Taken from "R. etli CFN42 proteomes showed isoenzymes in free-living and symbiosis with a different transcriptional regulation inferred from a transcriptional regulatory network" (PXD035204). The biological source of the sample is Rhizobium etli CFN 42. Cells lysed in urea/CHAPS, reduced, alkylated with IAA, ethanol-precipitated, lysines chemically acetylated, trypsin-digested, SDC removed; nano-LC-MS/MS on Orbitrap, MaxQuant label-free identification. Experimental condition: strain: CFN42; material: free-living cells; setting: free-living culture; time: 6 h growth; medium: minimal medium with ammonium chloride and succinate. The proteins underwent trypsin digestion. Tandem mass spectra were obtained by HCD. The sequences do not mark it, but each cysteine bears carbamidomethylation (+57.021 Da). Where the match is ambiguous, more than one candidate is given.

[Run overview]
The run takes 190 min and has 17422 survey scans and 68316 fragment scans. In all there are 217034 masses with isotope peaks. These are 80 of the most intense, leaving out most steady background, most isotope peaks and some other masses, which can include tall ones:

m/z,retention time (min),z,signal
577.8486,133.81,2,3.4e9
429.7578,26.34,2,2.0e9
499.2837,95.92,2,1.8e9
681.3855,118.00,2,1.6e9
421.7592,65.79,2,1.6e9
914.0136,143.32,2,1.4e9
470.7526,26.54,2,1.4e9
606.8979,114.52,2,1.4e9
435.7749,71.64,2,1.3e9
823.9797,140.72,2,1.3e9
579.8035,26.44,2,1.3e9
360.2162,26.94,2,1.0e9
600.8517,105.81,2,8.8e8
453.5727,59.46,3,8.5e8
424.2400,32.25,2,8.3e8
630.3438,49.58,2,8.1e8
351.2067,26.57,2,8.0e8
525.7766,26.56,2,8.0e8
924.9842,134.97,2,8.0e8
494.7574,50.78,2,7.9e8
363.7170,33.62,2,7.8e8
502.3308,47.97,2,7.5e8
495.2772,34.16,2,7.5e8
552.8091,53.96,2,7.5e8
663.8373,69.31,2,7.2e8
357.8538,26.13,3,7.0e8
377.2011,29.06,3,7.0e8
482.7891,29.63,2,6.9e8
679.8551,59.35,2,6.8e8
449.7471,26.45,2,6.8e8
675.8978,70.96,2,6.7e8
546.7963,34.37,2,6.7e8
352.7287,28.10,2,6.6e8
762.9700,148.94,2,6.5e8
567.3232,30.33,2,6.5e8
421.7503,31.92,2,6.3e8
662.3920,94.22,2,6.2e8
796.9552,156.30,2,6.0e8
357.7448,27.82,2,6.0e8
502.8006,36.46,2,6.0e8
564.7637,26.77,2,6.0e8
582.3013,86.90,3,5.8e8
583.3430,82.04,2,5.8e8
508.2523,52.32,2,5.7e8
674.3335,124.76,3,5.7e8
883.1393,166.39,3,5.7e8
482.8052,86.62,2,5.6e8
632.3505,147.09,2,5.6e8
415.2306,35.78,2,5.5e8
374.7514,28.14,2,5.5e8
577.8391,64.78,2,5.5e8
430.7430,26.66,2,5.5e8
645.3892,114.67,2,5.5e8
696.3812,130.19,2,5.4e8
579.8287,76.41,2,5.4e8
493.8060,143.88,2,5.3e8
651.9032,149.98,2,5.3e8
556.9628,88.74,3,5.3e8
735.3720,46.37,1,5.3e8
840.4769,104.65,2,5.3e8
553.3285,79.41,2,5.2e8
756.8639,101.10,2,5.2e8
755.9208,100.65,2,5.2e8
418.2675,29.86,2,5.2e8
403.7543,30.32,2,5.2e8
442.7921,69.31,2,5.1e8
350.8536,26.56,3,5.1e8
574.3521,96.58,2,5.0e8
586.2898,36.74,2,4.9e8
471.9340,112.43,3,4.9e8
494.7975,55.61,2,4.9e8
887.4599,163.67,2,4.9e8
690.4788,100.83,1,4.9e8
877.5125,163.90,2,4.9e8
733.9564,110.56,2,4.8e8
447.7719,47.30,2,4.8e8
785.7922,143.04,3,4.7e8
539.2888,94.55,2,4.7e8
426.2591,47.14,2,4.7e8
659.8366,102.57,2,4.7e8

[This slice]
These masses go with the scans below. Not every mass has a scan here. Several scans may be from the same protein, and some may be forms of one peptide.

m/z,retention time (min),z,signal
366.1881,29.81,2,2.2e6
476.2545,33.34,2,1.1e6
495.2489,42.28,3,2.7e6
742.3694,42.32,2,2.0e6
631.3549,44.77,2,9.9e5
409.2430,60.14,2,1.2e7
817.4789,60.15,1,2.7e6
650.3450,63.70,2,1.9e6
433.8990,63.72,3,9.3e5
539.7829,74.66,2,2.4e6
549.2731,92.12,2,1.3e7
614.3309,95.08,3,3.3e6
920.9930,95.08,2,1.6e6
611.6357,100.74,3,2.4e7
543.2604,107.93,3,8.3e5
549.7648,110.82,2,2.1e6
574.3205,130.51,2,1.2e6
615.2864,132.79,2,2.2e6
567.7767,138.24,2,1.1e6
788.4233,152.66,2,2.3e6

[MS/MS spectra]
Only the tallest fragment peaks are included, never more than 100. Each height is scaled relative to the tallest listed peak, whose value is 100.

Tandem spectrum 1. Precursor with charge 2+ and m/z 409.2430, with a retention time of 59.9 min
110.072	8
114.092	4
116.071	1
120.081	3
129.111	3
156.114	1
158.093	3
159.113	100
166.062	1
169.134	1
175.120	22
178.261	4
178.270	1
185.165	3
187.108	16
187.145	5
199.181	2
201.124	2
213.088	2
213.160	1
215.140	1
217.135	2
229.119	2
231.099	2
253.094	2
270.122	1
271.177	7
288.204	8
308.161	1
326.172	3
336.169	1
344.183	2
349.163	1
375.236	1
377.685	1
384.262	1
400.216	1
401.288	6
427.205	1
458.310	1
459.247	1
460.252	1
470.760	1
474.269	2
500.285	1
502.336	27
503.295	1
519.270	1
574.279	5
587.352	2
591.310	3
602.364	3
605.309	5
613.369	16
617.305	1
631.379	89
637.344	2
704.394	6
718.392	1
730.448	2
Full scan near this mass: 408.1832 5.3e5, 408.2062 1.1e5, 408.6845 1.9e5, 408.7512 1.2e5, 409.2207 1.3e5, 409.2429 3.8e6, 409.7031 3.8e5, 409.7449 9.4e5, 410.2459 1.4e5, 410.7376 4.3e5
Candidate sequences:
* SVETIIR, probability 99%
Annotation: 158.093 (y1-NH3+) | 159.113 (a2+) | 175.120 (y1+) | 187.108 (b2+) | 187.145 (int TI-CO) | 201.124 (int VE-CO) | 213.088 (int ET-H2O) | 215.140 (int TI) | 229.119 (int VE) | 231.099 (int ET) | 271.177 (y2-NH3+) | 288.204 (y2+) | 326.172 (int ETI-H2O) | 344.183 (int ETI) | 384.262 (y3-NH3+) | 401.288 (y3+) | 502.336 (y4+) | 613.369 (y5-H2O+) | 631.379 (y5+) | 730.448 (y6+)

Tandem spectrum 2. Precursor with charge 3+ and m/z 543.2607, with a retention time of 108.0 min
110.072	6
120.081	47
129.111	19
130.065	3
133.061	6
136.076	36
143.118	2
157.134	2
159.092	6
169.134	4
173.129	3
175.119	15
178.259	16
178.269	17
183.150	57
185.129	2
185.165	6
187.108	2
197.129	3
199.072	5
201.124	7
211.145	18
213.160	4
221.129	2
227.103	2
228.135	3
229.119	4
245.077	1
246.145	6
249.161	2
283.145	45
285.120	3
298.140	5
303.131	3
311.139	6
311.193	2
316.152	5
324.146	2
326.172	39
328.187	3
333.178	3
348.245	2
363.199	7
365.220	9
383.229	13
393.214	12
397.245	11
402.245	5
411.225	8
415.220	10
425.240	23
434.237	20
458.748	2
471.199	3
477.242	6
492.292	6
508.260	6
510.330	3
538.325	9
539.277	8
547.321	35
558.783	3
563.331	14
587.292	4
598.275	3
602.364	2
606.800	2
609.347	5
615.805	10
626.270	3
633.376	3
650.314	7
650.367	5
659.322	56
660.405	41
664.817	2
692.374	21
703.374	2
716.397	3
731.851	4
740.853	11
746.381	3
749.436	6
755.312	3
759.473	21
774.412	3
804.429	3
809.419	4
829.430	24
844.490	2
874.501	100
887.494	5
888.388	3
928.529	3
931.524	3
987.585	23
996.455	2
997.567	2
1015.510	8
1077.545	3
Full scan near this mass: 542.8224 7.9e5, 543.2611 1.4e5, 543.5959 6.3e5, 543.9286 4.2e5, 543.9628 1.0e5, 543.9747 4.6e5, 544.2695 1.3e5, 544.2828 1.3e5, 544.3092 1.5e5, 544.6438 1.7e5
Candidate sequences:
* FYSGGTWHEAGIFR, probability 99%
Annotation: 110.072 (Imm-H) | 120.081 (Imm-F) | 136.076 (Imm-Y) | 159.092 (Imm-W) | 175.119 (y1+) | 283.145 (a2+) | 303.131 (int SGGT) | 311.139 (b2+) | 415.220 (y7++) | 492.292 (y4+) | 508.260 (y8++) | 558.783 (y9++) | 563.331 (y5+) | 587.292 (y10++) | 606.800 (y11-H2O++) | 615.805 (y11++) | 650.314 (y12-H2O++) | 659.322 (y12++) | 692.374 (y6+) | 731.851 (y13-H2O++) | 740.853 (y13++) | 829.430 (y7+) | 1015.510 (y8+)

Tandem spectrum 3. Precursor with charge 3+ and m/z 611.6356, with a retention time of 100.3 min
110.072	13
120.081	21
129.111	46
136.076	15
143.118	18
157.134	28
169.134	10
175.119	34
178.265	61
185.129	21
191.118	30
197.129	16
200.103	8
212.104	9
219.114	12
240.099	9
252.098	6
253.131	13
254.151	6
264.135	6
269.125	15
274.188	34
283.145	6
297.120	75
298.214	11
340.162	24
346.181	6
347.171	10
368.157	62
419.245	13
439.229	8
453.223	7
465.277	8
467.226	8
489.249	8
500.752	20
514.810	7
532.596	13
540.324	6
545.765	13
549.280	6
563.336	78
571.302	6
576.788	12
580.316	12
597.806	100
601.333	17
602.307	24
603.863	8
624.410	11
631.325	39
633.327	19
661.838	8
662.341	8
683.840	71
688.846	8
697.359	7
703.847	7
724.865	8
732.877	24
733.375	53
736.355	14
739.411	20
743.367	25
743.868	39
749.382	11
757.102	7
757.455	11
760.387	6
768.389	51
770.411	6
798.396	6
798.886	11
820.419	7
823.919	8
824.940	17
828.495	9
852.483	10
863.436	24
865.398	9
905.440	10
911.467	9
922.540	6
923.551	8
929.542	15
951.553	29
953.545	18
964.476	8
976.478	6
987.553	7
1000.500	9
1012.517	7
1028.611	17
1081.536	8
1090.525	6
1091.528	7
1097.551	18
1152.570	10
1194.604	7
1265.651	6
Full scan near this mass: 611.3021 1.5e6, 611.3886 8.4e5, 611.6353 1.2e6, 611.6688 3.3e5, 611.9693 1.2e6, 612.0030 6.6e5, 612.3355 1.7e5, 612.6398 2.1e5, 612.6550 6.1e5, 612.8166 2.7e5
Candidate sequences:
* (pyro)-QGAGAVYLNAHHPDIMR, probability 99%
Annotation: 110.072 (Imm-H) | 136.076 (Imm-Y) | 175.119 (y1+) | 200.103 (int AGA) | 212.104 (a3+) | 240.099 (b3+) | 269.125 (a4+) | 297.120 (b4+) | 340.162 (a5+) | 368.157 (b5+) | 419.245 (y3+) | 439.229 (a6+) | 453.223 (y7++) | 467.226 (b6+) | 545.765 (y9++) | 602.307 (y10++) | 631.325 (y5+) | 683.840 (y11++) | 724.865 (y12-NH3++) | 733.375 (y12++) | 768.389 (y6+) | 823.919 (y15-H2O++) | 905.440 (y7+) | 976.478 (y8+) | 1090.525 (y9+) | 1091.528 (y9+ 13C)
Probable second peptide in the scan: AFQYGAPPHGGAAFGIDR, charge 3, m/z 611.30; its peaks: 219.114 (b2+) | 347.171 (b3+) | 863.436 (y9+) | 1000.500 (y10+) | 1097.551 (y11+) | 1194.604 (y12+)

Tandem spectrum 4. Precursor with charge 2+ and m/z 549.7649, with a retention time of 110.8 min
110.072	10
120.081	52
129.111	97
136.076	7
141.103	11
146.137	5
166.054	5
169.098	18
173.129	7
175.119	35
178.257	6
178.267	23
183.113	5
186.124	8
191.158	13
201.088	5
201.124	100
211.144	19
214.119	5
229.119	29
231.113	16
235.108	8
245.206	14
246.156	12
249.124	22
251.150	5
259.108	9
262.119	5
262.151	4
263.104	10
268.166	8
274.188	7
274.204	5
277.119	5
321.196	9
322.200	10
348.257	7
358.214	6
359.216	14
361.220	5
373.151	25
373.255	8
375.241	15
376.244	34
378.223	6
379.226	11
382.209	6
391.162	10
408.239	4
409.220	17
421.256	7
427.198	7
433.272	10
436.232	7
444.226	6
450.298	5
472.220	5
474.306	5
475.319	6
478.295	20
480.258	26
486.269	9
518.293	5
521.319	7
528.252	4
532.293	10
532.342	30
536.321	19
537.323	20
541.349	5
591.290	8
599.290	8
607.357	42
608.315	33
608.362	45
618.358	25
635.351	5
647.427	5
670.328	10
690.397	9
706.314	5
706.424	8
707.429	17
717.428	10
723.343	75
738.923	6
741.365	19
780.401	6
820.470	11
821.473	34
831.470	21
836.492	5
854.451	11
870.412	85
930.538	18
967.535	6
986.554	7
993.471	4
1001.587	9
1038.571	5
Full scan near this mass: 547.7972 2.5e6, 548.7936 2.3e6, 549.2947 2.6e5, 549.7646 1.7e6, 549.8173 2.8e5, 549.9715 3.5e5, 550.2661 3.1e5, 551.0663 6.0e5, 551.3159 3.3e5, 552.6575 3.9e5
Candidate sequences:
* DLFDQAYAR, probability 99%
Annotation: 120.081 (Imm-F) | 136.076 (Imm-Y) | 175.119 (y1+) | 201.124 (a2+) | 229.119 (b2+) | 246.156 (y2+) | 409.220 (y3+) | 427.198 (y7-NH3++) | 480.258 (y4+) | 591.290 (y5-NH3+) | 608.315 (y5+) | 706.314 (y6-NH3+) | 723.343 (y6+) | 870.412 (y7+)
Probable second peptide in the scan: EFNVAYVVR, charge 2, m/z 548.79; its peaks: 274.188 (y2+) | 277.119 (b2+) | 373.255 (y3+) | 391.162 (b3+) | 536.321 (y4+) | 607.357 (y5+) | 706.424 (y6+) | 820.470 (y7+) | 967.535 (y8+)

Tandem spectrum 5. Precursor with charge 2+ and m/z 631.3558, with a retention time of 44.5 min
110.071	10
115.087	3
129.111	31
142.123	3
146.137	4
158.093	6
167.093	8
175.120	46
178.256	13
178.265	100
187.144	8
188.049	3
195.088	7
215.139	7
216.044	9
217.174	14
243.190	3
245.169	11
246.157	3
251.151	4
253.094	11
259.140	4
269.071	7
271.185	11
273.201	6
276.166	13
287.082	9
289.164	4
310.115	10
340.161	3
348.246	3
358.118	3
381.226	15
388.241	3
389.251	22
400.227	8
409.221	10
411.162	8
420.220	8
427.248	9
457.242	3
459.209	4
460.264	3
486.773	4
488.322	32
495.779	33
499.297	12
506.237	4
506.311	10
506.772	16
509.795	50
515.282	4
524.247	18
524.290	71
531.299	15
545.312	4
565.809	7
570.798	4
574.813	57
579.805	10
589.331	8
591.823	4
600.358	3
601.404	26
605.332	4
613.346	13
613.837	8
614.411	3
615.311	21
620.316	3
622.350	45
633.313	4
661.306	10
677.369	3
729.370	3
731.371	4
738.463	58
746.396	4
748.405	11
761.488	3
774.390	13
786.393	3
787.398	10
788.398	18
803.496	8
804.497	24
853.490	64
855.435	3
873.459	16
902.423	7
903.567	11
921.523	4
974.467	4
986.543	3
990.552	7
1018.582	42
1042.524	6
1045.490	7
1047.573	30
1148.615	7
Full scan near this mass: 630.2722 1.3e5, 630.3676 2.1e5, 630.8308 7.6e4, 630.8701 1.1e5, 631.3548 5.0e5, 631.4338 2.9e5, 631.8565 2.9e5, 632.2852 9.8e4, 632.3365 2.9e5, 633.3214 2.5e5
Candidate sequences:
* LTGHDHIVLTR, probability 99%
Annotation: 110.071 (Imm-H) | 158.093 (y1-NH3+) | 167.093 (int GH-CO) | 175.120 (y1+) | 187.144 (a2+) | 195.088 (int GH) | 215.139 (b2+) | 251.151 (int HI) | 253.094 (int HD) | 259.140 (y2-NH3+) | 276.166 (y2+) | 310.115 (int GHD) | 381.226 (a4+) | 389.251 (y3+) | 409.221 (b4+) | 411.162 (int TGHD) | 427.248 (y7++) | 486.773 (y8-H2O++) | 488.322 (y4+) | 495.779 (y8++) | 506.237 (b5-H2O+) | 515.282 (y9-H2O++) | 524.247 (b5+) | 524.290 (y9++) | 565.809 (y10-H2O++) | 574.813 (y10++) | 601.404 (y5+) | 622.350 (parent-H2O++) | 633.313 (a6+) | 661.306 (b6+) | 738.463 (y6+) | 746.396 (a7+) | 774.390 (b7+) | 853.490 (y7+) | 873.459 (b8+) | 986.543 (b9+) | 990.552 (y8+) | 1047.573 (y9+) | 1148.615 (y10+)

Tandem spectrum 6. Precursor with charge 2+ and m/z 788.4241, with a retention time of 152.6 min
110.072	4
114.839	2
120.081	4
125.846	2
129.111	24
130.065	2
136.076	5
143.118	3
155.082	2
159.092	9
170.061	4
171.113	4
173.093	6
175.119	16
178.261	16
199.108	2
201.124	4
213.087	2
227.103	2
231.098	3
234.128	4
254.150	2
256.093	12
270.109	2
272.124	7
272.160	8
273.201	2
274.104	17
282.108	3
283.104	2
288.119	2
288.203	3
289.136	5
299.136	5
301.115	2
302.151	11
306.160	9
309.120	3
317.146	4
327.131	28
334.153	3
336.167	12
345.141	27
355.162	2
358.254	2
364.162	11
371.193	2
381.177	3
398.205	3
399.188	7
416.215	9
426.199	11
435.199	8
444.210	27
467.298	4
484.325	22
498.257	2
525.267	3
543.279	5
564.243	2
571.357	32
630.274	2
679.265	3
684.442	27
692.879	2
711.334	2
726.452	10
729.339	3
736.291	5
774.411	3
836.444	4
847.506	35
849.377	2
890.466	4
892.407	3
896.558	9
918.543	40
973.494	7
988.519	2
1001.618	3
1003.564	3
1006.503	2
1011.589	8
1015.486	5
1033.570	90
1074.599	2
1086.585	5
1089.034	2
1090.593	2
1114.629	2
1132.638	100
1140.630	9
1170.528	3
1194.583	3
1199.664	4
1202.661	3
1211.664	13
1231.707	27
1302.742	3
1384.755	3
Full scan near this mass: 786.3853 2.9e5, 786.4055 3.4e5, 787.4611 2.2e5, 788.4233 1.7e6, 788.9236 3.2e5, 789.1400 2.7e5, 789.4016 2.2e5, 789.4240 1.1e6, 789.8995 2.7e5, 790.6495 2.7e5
Candidate sequences:
* GDTAVVDAYLSPVLR, probability 99%
Annotation: 136.076 (Imm-Y) | 143.118 (int AV-CO) | 155.082 (int TA-H2O) | 171.113 (int AV) | 173.093 (int TA) | 175.119 (y1+) | 201.124 (int LS) | 254.150 (int TAV-H2O) | 256.093 (b3-H2O+) | 270.109 (int DTA-H2O) | 272.160 (int TAV) | 274.104 (b3+) | 288.119 (int DTA) | 288.203 (y2+) | 317.146 (a4+) | 327.131 (b4-H2O+) | 345.141 (b4+) | 416.215 (a5+) | 426.199 (b5-H2O+) | 444.210 (b5+) | 467.298 (y4-NH3+) | 484.325 (y4+) | 525.267 (b6-H2O+) | 543.279 (b6+) | 571.357 (y5+) | 684.442 (y6+) | 711.334 (b8-H2O+) | 729.339 (b8+) | 847.506 (y7+) | 892.407 (b9+) | 918.543 (y8+) | 1033.570 (y9+) | 1114.629 (y10-H2O+) | 1132.638 (y10+) | 1231.707 (y11+) | 1302.742 (y12+)

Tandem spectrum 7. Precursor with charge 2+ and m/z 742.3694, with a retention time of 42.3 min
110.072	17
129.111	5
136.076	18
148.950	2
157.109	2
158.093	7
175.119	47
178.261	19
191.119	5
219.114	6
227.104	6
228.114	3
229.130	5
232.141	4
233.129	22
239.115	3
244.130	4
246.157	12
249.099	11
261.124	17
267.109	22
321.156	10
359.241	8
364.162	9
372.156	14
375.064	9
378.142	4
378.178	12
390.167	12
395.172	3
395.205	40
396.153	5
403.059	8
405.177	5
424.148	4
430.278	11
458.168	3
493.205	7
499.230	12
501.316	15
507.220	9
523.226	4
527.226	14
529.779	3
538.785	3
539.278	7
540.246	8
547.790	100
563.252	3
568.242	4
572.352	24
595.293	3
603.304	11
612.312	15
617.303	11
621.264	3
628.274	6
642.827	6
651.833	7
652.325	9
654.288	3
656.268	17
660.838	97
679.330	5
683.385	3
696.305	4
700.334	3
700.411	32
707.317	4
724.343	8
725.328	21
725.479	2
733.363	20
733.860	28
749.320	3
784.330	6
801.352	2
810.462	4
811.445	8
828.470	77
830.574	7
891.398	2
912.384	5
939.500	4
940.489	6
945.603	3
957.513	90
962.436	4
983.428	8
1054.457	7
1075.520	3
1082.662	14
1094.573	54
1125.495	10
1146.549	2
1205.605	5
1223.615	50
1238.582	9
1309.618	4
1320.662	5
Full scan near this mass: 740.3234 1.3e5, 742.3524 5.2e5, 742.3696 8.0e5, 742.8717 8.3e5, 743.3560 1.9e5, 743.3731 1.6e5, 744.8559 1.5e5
Candidate sequences:
* YPEHEQQAAAIAR, probability 99%
Annotation: 110.072 (Imm-H) | 136.076 (Imm-Y) | 157.109 (y1-H2O+) | 158.093 (y1-NH3+) | 175.119 (y1+) | 227.104 (int PE) | 229.130 (y2-NH3+) | 233.129 (a2+) | 239.115 (int EH-CO) | 246.157 (y2+) | 249.099 (int EH-H2O) | 261.124 (b2+) | 267.109 (int EH) | 359.241 (y3+) | 364.162 (int PEH) | 372.156 (b3-H2O+) | 378.142 (int EHE-H2O) | 390.167 (b3+) | 396.153 (int EHE) | 430.278 (y4+) | 493.205 (int PEHE) | 499.230 (a4+) | 501.316 (y5+) | 523.226 (int HEQQ) | 527.226 (b4+) | 538.785 (y10-H2O++) | 539.278 (y10-NH3++) | 547.790 (y10++) | 563.252 (b10++) | 572.352 (y6+) | 603.304 (y11-H2O++) | 612.312 (y11++) | 621.264 (int PEHEQ) | 628.274 (a5+) | 651.833 (y12-H2O++) | 652.325 (y12-NH3++) | 656.268 (b5+) | 660.838 (y12++) | 683.385 (y7-NH3+) | 700.411 (y7+) | 733.363 (parent-H2O++) | 733.860 (parent-NH3++) | 749.320 (int PEHEQQ) | 784.330 (b6+) | 811.445 (y8-NH3+) | 828.470 (y8+) | 912.384 (b7+) | 939.500 (y9-H2O+) | 940.489 (y9-NH3+) | 957.513 (y9+) | 983.428 (b8+) | 1054.457 (b9+) | 1094.573 (y10+) | 1125.495 (b10+) | 1205.605 (y11-H2O+) | 1223.615 (y11+) | 1238.582 (b11+) | 1309.618 (b12+) | 1320.662 (y12+)

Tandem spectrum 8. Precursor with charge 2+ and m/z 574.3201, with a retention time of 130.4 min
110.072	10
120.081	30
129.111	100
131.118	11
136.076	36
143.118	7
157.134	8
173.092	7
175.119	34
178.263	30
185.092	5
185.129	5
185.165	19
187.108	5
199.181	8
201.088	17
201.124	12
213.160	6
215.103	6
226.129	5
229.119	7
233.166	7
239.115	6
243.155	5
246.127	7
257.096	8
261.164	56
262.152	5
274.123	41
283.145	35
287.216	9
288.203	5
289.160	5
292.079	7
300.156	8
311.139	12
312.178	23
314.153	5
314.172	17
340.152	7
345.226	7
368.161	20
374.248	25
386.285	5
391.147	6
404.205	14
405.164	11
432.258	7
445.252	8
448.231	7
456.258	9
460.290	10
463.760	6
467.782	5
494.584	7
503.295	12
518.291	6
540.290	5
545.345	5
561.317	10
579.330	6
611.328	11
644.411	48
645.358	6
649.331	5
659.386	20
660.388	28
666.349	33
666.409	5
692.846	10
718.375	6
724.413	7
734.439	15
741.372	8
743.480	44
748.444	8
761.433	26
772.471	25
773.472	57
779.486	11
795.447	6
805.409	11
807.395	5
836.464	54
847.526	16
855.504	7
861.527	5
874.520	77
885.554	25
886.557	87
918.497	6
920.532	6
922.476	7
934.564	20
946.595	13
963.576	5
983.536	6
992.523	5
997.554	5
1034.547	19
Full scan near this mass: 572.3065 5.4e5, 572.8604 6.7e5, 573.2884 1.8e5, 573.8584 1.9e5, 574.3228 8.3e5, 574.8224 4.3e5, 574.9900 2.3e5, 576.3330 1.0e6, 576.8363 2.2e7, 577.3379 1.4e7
Candidate sequences:
* ICMVALTLAR, probability 99%
Annotation: 175.119 (y1+) | 246.127 (a2+) | 274.123 (b2+) | 405.164 (b3+) | 460.290 (y4+) | 644.411 (y6+) | 743.480 (y7+) | 874.520 (y8+) | 1034.547 (y9+)

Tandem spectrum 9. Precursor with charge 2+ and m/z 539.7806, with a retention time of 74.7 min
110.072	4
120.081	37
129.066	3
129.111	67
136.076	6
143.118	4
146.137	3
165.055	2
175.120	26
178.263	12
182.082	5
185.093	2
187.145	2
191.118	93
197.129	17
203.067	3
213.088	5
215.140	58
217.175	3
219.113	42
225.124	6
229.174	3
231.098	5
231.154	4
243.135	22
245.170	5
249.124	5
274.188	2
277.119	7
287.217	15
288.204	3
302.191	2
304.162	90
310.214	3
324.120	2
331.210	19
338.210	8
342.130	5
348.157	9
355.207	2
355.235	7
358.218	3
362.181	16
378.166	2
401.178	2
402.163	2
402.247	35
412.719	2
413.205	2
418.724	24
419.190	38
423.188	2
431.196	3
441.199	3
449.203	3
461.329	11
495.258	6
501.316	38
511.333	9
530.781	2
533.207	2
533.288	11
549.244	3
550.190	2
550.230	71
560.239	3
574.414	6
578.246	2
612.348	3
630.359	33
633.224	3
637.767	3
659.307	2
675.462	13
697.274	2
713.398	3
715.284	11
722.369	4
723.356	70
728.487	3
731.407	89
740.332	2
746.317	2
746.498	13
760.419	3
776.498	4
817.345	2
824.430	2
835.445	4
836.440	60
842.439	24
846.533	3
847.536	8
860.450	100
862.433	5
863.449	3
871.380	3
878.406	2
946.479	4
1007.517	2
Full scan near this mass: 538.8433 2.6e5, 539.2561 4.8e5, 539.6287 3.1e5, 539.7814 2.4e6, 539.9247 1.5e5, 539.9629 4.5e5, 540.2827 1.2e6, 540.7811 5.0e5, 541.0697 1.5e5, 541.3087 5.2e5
Candidate sequences:
* AFETEVAGVR, probability 99%
Annotation: 120.081 (Imm-F) | 129.066 (int AG) | 175.120 (y1+) | 191.118 (a2+) | 213.088 (int ET-H2O) | 219.113 (b2+) | 231.098 (int ET) | 249.124 (int FE-CO) | 274.188 (y2+) | 277.119 (int FE) | 331.210 (y3+) | 348.157 (b3+) | 378.166 (int FET) | 402.247 (y4+) | 431.196 (b4-H2O+) | 449.203 (b4+) | 495.258 (y9-H2O++) | 501.316 (y5+) | 530.781 (parent-H2O++) | 560.239 (b5-H2O+) | 578.246 (b5+) | 612.348 (y6-H2O+) | 630.359 (y6+) | 659.307 (b6-H2O+) | 713.398 (y7-H2O+) | 731.407 (y7+) | 842.439 (y8-H2O+) | 860.450 (y8+) | 1007.517 (y9+)

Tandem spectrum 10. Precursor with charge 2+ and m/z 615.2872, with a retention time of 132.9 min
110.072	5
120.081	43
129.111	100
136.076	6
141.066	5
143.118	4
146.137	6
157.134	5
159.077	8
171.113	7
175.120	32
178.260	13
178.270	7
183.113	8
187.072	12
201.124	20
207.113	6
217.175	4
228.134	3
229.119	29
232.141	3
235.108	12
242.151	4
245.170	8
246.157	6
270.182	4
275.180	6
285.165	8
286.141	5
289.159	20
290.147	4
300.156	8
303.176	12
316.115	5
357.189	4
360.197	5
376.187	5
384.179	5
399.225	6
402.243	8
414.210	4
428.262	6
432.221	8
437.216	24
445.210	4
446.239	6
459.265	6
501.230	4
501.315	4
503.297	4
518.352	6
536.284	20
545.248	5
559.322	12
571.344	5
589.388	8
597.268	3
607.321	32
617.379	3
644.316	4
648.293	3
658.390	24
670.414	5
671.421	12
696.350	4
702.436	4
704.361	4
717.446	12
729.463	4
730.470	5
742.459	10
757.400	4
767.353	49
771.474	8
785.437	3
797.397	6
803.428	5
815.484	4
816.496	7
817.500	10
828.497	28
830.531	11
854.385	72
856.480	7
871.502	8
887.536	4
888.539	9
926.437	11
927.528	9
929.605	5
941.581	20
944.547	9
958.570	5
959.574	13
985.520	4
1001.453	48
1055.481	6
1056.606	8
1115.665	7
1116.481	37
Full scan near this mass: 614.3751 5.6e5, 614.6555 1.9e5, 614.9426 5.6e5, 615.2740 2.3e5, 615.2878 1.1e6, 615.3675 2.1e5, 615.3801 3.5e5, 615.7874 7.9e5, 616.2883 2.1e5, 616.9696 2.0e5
Candidate sequences:
* LDFSCAVFDR, probability 99%
Annotation: 120.081 (Imm-F) | 175.120 (y1+) | 201.124 (a2+) | 229.119 (b2+) | 290.147 (y2+) | 376.187 (b3+) | 384.179 (y6++) | 437.216 (y3+) | 445.210 (b4-H2O+) | 501.230 (y8++) | 536.284 (y4+) | 607.321 (y5+) | 767.353 (y6+) | 854.385 (y7+) | 1001.453 (y8+) | 1116.481 (y9+)
Probable second peptide in the scan: IGVAASLLVSAAR, charge 2, m/z 614.38; its peaks: 171.113 (b2+) | 246.157 (y2+) | 270.182 (b3+) | 503.297 (y5+) | 729.463 (y7+) | 816.496 (y8+) | 887.536 (y9+) | 958.570 (y10+)

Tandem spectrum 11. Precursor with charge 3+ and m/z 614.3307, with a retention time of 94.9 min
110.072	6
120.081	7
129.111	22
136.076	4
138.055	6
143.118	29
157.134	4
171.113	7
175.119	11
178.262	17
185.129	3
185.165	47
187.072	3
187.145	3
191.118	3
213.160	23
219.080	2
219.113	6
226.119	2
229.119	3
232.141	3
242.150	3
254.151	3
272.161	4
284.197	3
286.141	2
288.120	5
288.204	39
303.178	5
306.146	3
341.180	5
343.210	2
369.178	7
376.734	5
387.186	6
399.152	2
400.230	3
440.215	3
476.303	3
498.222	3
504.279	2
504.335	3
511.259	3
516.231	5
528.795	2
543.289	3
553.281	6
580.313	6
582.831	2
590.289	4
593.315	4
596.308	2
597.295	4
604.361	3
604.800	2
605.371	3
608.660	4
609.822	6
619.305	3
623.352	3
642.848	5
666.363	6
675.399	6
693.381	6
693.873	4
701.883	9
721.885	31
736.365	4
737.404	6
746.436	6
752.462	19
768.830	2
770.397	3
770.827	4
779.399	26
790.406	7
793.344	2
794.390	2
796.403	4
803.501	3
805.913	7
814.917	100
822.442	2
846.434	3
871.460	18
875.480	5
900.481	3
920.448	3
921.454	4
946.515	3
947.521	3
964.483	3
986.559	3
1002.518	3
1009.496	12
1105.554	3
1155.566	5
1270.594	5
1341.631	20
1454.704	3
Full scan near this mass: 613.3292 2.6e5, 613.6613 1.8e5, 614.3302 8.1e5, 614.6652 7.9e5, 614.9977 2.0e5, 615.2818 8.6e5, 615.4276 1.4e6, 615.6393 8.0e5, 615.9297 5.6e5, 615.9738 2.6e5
Candidate sequences:
* VLADGTVERPLGETDLR, probability 99%
Annotation: 143.118 (int LG-CO) | 157.134 (int LA-CO) | 171.113 (int LG) | 175.119 (y1+) | 185.129 (int LA) | 185.165 (a2+) | 187.072 (int AD) | 213.160 (b2+) | 229.119 (int VE) | 284.197 (b3+) | 288.120 (int GET) | 288.204 (y2+) | 387.186 (int GTVE) | 504.279 (y4+) | 528.795 (y9++) | 593.315 (y10++) | 608.660 (parent-NH3+++) | 642.848 (y11++) | 721.885 (y13++) | 770.397 (y14-H2O++) | 779.399 (y14++) | 805.913 (y15-H2O++) | 814.917 (y15++) | 871.460 (y16++) | 900.481 (y8+)

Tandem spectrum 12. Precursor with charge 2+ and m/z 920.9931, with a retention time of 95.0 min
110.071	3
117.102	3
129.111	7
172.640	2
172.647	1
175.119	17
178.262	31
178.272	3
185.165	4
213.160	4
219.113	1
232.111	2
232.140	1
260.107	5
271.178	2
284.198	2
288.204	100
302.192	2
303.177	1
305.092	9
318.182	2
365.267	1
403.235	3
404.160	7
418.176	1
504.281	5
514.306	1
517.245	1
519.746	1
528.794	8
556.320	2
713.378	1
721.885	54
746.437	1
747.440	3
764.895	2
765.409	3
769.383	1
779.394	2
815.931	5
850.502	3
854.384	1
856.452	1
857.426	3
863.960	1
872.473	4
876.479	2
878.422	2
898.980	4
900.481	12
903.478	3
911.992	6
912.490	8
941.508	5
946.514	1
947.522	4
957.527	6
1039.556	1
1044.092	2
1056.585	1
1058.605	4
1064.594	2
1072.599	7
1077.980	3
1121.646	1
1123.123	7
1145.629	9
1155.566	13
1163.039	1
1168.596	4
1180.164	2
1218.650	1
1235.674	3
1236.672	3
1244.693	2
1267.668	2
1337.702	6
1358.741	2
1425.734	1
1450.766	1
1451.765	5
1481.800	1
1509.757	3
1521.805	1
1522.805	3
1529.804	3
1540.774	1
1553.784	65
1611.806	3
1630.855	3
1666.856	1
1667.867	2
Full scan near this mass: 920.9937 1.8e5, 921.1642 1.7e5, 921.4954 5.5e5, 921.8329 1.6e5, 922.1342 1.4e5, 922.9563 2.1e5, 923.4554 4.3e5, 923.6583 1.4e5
Same neutral mass as scan 11, at another charge and at about the same time. The peaks in common include that scan's b3+, y1+, y2+, y4+, y8+, y9++, y13++ and y14++.
Candidate sequences:
* VLADGTVERPLGETDLR, probability 99%
Annotation: 175.119 (y1+) | 185.165 (a2+) | 213.160 (b2+) | 271.178 (y2-NH3+) | 284.198 (b3+) | 288.204 (y2+) | 403.235 (y3+) | 504.281 (y4+) | 528.794 (y9++) | 713.378 (y13-NH3++) | 721.885 (y13++) | 779.394 (y14++) | 900.481 (y8+) | 911.992 (parent-H2O++) | 912.490 (parent-NH3++) | 941.508 (b9+) | 1039.556 (y9-NH3+) | 1056.585 (y9+) | 1168.596 (y10-NH3+) | 1267.668 (y11-NH3+) | 1337.702 (b13+) | 1425.734 (y13-NH3+) | 1540.774 (y14-NH3+) | 1553.784 (b15+) | 1611.806 (y15-NH3+) | 1666.856 (b16+) | 1667.867 (b16+ 13C)

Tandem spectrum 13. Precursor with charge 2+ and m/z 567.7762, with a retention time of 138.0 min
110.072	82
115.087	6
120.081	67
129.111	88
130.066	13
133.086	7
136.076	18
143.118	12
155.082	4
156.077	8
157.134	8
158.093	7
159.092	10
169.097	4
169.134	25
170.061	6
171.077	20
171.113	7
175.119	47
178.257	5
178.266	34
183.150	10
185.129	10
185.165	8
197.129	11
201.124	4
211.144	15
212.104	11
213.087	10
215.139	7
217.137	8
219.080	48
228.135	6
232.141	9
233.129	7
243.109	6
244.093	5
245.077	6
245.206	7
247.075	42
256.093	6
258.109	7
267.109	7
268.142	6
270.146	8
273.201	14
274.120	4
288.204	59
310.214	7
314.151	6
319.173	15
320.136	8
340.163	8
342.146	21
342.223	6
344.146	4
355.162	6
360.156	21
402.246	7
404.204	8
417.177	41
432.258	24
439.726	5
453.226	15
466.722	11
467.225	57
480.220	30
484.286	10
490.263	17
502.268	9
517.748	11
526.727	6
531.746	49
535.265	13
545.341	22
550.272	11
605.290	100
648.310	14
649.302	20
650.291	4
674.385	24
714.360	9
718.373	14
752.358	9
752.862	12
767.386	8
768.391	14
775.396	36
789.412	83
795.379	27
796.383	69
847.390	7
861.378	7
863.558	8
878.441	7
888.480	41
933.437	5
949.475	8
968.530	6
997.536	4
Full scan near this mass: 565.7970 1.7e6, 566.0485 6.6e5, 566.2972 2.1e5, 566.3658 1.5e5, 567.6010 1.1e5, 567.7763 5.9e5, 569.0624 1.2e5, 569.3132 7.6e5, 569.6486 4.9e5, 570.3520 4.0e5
Candidate sequences:
* DMVDEIISGR, probability 99%
Annotation: 158.093 (y1-NH3+) | 175.119 (y1+) | 219.080 (a2+) | 232.141 (y2+) | 247.075 (b2+) | 319.173 (y3+) | 344.146 (int VDE) | 432.258 (y4+) | 545.341 (y5+) | 674.385 (y6+) | 789.412 (y7+) | 888.480 (y8+)

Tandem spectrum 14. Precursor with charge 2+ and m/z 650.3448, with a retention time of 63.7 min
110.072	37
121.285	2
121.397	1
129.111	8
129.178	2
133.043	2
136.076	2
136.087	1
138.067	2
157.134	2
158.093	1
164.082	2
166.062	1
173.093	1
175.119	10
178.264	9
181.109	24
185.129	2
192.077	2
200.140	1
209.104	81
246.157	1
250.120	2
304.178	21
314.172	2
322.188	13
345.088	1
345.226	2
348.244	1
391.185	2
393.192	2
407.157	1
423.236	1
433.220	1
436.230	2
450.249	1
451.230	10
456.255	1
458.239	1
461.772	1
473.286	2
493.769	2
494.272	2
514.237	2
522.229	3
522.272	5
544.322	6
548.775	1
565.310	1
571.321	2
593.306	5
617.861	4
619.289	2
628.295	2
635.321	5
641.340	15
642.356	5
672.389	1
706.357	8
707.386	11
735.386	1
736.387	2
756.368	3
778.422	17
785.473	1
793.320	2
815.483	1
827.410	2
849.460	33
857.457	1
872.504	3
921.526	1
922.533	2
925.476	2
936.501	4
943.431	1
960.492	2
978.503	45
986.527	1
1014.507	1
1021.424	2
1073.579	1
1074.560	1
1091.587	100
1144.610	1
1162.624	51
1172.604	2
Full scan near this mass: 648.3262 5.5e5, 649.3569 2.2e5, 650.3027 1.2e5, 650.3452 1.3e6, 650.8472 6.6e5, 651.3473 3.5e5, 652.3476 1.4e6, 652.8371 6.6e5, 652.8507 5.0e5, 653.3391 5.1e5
Candidate sequences:
* HALEAAYAQGLR, probability 99%
Annotation: 110.072 (Imm-H) | 136.076 (Imm-Y) | 157.134 (int AL-CO) | 158.093 (y1-NH3+) | 175.119 (y1+) | 181.109 (a2+) | 185.129 (int AL) | 209.104 (b2+) | 304.178 (b3-H2O+) | 314.172 (int ALE) | 322.188 (b3+) | 345.226 (y3+) | 423.236 (a4+) | 433.220 (b4-H2O+) | 451.230 (b4+) | 456.255 (y4-NH3+) | 473.286 (y4+) | 494.272 (a5+) | 522.272 (b5+) | 544.322 (y5+) | 565.310 (a6+) | 593.306 (b6+) | 641.340 (parent-H2O++) | 707.386 (y6+) | 756.368 (b7+) | 778.422 (y7+) | 827.410 (b8+) | 849.460 (y8+) | 960.492 (y9-H2O+) | 978.503 (y9+) | 1073.579 (y10-H2O+) | 1074.560 (y10-NH3+) | 1091.587 (y10+) | 1144.610 (y11-H2O+) | 1162.624 (y11+)

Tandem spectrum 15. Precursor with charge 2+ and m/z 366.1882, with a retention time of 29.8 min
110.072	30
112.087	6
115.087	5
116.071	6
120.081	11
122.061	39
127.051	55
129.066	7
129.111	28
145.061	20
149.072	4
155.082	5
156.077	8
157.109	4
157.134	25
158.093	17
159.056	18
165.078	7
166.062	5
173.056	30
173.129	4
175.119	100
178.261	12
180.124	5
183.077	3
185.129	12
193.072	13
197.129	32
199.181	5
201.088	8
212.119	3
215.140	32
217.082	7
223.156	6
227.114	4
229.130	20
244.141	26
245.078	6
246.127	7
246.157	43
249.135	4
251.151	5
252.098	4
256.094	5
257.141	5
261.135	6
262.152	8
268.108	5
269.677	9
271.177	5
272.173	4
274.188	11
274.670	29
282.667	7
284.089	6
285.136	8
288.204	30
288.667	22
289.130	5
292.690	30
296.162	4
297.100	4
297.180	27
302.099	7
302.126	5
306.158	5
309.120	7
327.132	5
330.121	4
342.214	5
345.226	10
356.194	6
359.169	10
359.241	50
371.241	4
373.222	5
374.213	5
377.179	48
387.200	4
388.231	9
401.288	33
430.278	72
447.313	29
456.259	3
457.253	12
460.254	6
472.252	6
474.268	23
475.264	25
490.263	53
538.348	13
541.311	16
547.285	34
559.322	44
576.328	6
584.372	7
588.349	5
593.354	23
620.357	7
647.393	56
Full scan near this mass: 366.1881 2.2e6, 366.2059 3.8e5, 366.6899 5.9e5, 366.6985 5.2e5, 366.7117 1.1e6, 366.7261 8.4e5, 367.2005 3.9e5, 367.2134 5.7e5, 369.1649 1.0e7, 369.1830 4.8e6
Candidate sequences:
* GDEALAR, probability 80%
Annotation: 112.087 (Imm-R-NH3) | 145.061 (a2+) | 157.109 (y1-H2O+) | 158.093 (y1-NH3+) | 173.056 (b2+) | 175.119 (y1+) | 229.130 (y2-NH3+) | 246.157 (y2+) | 284.089 (b3-H2O+) | 302.099 (b3+) | 342.214 (y3-NH3+) | 359.241 (y3+) | 430.278 (y4+) | 541.311 (y5-H2O+) | 559.322 (y5+)

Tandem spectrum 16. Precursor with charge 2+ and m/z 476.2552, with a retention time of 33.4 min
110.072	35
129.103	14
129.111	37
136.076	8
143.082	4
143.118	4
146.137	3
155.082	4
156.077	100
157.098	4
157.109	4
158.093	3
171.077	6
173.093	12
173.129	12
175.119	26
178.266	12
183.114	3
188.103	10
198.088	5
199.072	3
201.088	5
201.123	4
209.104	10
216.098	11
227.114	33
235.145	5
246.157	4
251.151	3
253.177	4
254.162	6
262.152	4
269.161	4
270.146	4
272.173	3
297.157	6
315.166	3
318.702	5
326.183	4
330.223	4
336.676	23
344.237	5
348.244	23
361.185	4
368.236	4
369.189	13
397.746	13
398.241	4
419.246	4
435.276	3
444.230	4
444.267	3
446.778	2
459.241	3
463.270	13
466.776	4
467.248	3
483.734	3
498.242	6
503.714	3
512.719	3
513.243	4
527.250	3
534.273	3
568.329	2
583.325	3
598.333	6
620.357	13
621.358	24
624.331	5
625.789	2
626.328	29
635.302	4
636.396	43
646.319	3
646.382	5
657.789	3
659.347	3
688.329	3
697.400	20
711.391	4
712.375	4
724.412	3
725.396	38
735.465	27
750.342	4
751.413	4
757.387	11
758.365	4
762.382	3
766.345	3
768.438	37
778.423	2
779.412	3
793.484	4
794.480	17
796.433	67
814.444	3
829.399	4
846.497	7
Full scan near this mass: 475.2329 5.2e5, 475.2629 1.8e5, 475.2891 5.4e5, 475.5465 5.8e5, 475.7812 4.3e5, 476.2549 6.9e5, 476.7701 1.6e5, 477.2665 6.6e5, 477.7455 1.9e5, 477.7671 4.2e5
Candidate sequences:
* RPDGSLVAH, probability 99%
Annotation: 110.072 (Imm-H) | 156.077 (y1+) | 209.104 (y2-H2O+) | 227.114 (y2+) | 254.162 (b2+) | 326.183 (y3+) | 369.189 (b3+) | 467.248 (parent-H2O++) | 513.243 (b5+) | 583.325 (y6+) | 598.333 (a6+) | 626.328 (b6+) | 697.400 (a7+) | 725.396 (b7+) | 768.438 (a8+) | 778.423 (b8-H2O+) | 779.412 (b8-NH3+) | 796.433 (b8+)

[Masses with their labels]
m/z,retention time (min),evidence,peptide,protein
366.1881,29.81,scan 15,GDEALAR (uncertain),"nrdE, if the peptide is right"
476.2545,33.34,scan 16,RPDGSLVAH,Probable N-methylhydantoinase (ATP-hydrolyzing)/5-oxoprolinase protein (Q2K0U1)
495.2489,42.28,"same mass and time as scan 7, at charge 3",YPEHEQQAAAIAR,Probable N-methylhydantoinase (ATP-hydrolyzing)/5-oxoprolinase protein (Q2K0U1)
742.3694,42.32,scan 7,YPEHEQQAAAIAR,Probable N-methylhydantoinase (ATP-hydrolyzing)/5-oxoprolinase protein (Q2K0U1)
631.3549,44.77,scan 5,LTGHDHIVLTR,Probable N-methylhydantoinase (ATP-hydrolyzing)/5-oxoprolinase protein (Q2K0U1)
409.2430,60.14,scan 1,SVETIIR,a variant or close relative of Probable N-methylhydantoinase (ATP-hydrolyzing)/5-oxoprolinase protein (Q2K0U1)
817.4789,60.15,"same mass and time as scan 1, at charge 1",SVETIIR,a variant or close relative of Probable N-methylhydantoinase (ATP-hydrolyzing)/5-oxoprolinase protein (Q2K0U1)
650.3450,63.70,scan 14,HALEAAYAQGLR,Probable N-methylhydantoinase (ATP-hydrolyzing)/5-oxoprolinase protein (Q2K0U1)
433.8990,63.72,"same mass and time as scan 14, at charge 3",HALEAAYAQGLR,Probable N-methylhydantoinase (ATP-hydrolyzing)/5-oxoprolinase protein (Q2K0U1)
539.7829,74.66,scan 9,AFETEVAGVR,Probable N-methylhydantoinase (ATP-hydrolyzing)/5-oxoprolinase protein (Q2K0U1)
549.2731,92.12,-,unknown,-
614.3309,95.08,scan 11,VLADGTVERPLGETDLR,Probable N-methylhydantoinase (ATP-hydrolyzing)/5-oxoprolinase protein (Q2K0U1)
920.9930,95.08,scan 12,VLADGTVERPLGETDLR,Probable N-methylhydantoinase (ATP-hydrolyzing)/5-oxoprolinase protein (Q2K0U1)
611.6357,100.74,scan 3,(pyro)-QGAGAVYLNAHHPDIMR,nrdE
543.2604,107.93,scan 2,FYSGGTWHEAGIFR,Probable N-methylhydantoinase (ATP-hydrolyzing)/5-oxoprolinase protein (Q2K0U1)
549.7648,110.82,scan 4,DLFDQAYAR,nrdE
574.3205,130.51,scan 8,ICMVALTLAR,nrdE
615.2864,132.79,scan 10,LDFSCAVFDR,Probable N-methylhydantoinase (ATP-hydrolyzing)/5-oxoprolinase protein (Q2K0U1)
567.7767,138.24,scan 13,DMVDEIISGR,nrdE
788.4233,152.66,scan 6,GDTAVVDAYLSPVLR,Probable N-methylhydantoinase (ATP-hydrolyzing)/5-oxoprolinase protein (Q2K0U1)

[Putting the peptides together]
- Scans 1, 2, 5, 6, 7, 9, 10, 11, 12, 14 and 16: 10 peptides of Probable N-methylhydantoinase (ATP-hydrolyzing)/5-oxoprolinase protein (RHE_PE00300, Q2K0U1) or of its close relatives.
- Scans 3, 4, 8 and 13: 4 peptides of Ribonucleoside-diphosphate reductase (nrdE, Q2K3W5). These scans cover residues 66-74, 109-118, 126-135 and 231-247 of its 693 residues. Scan 15 may belong here too.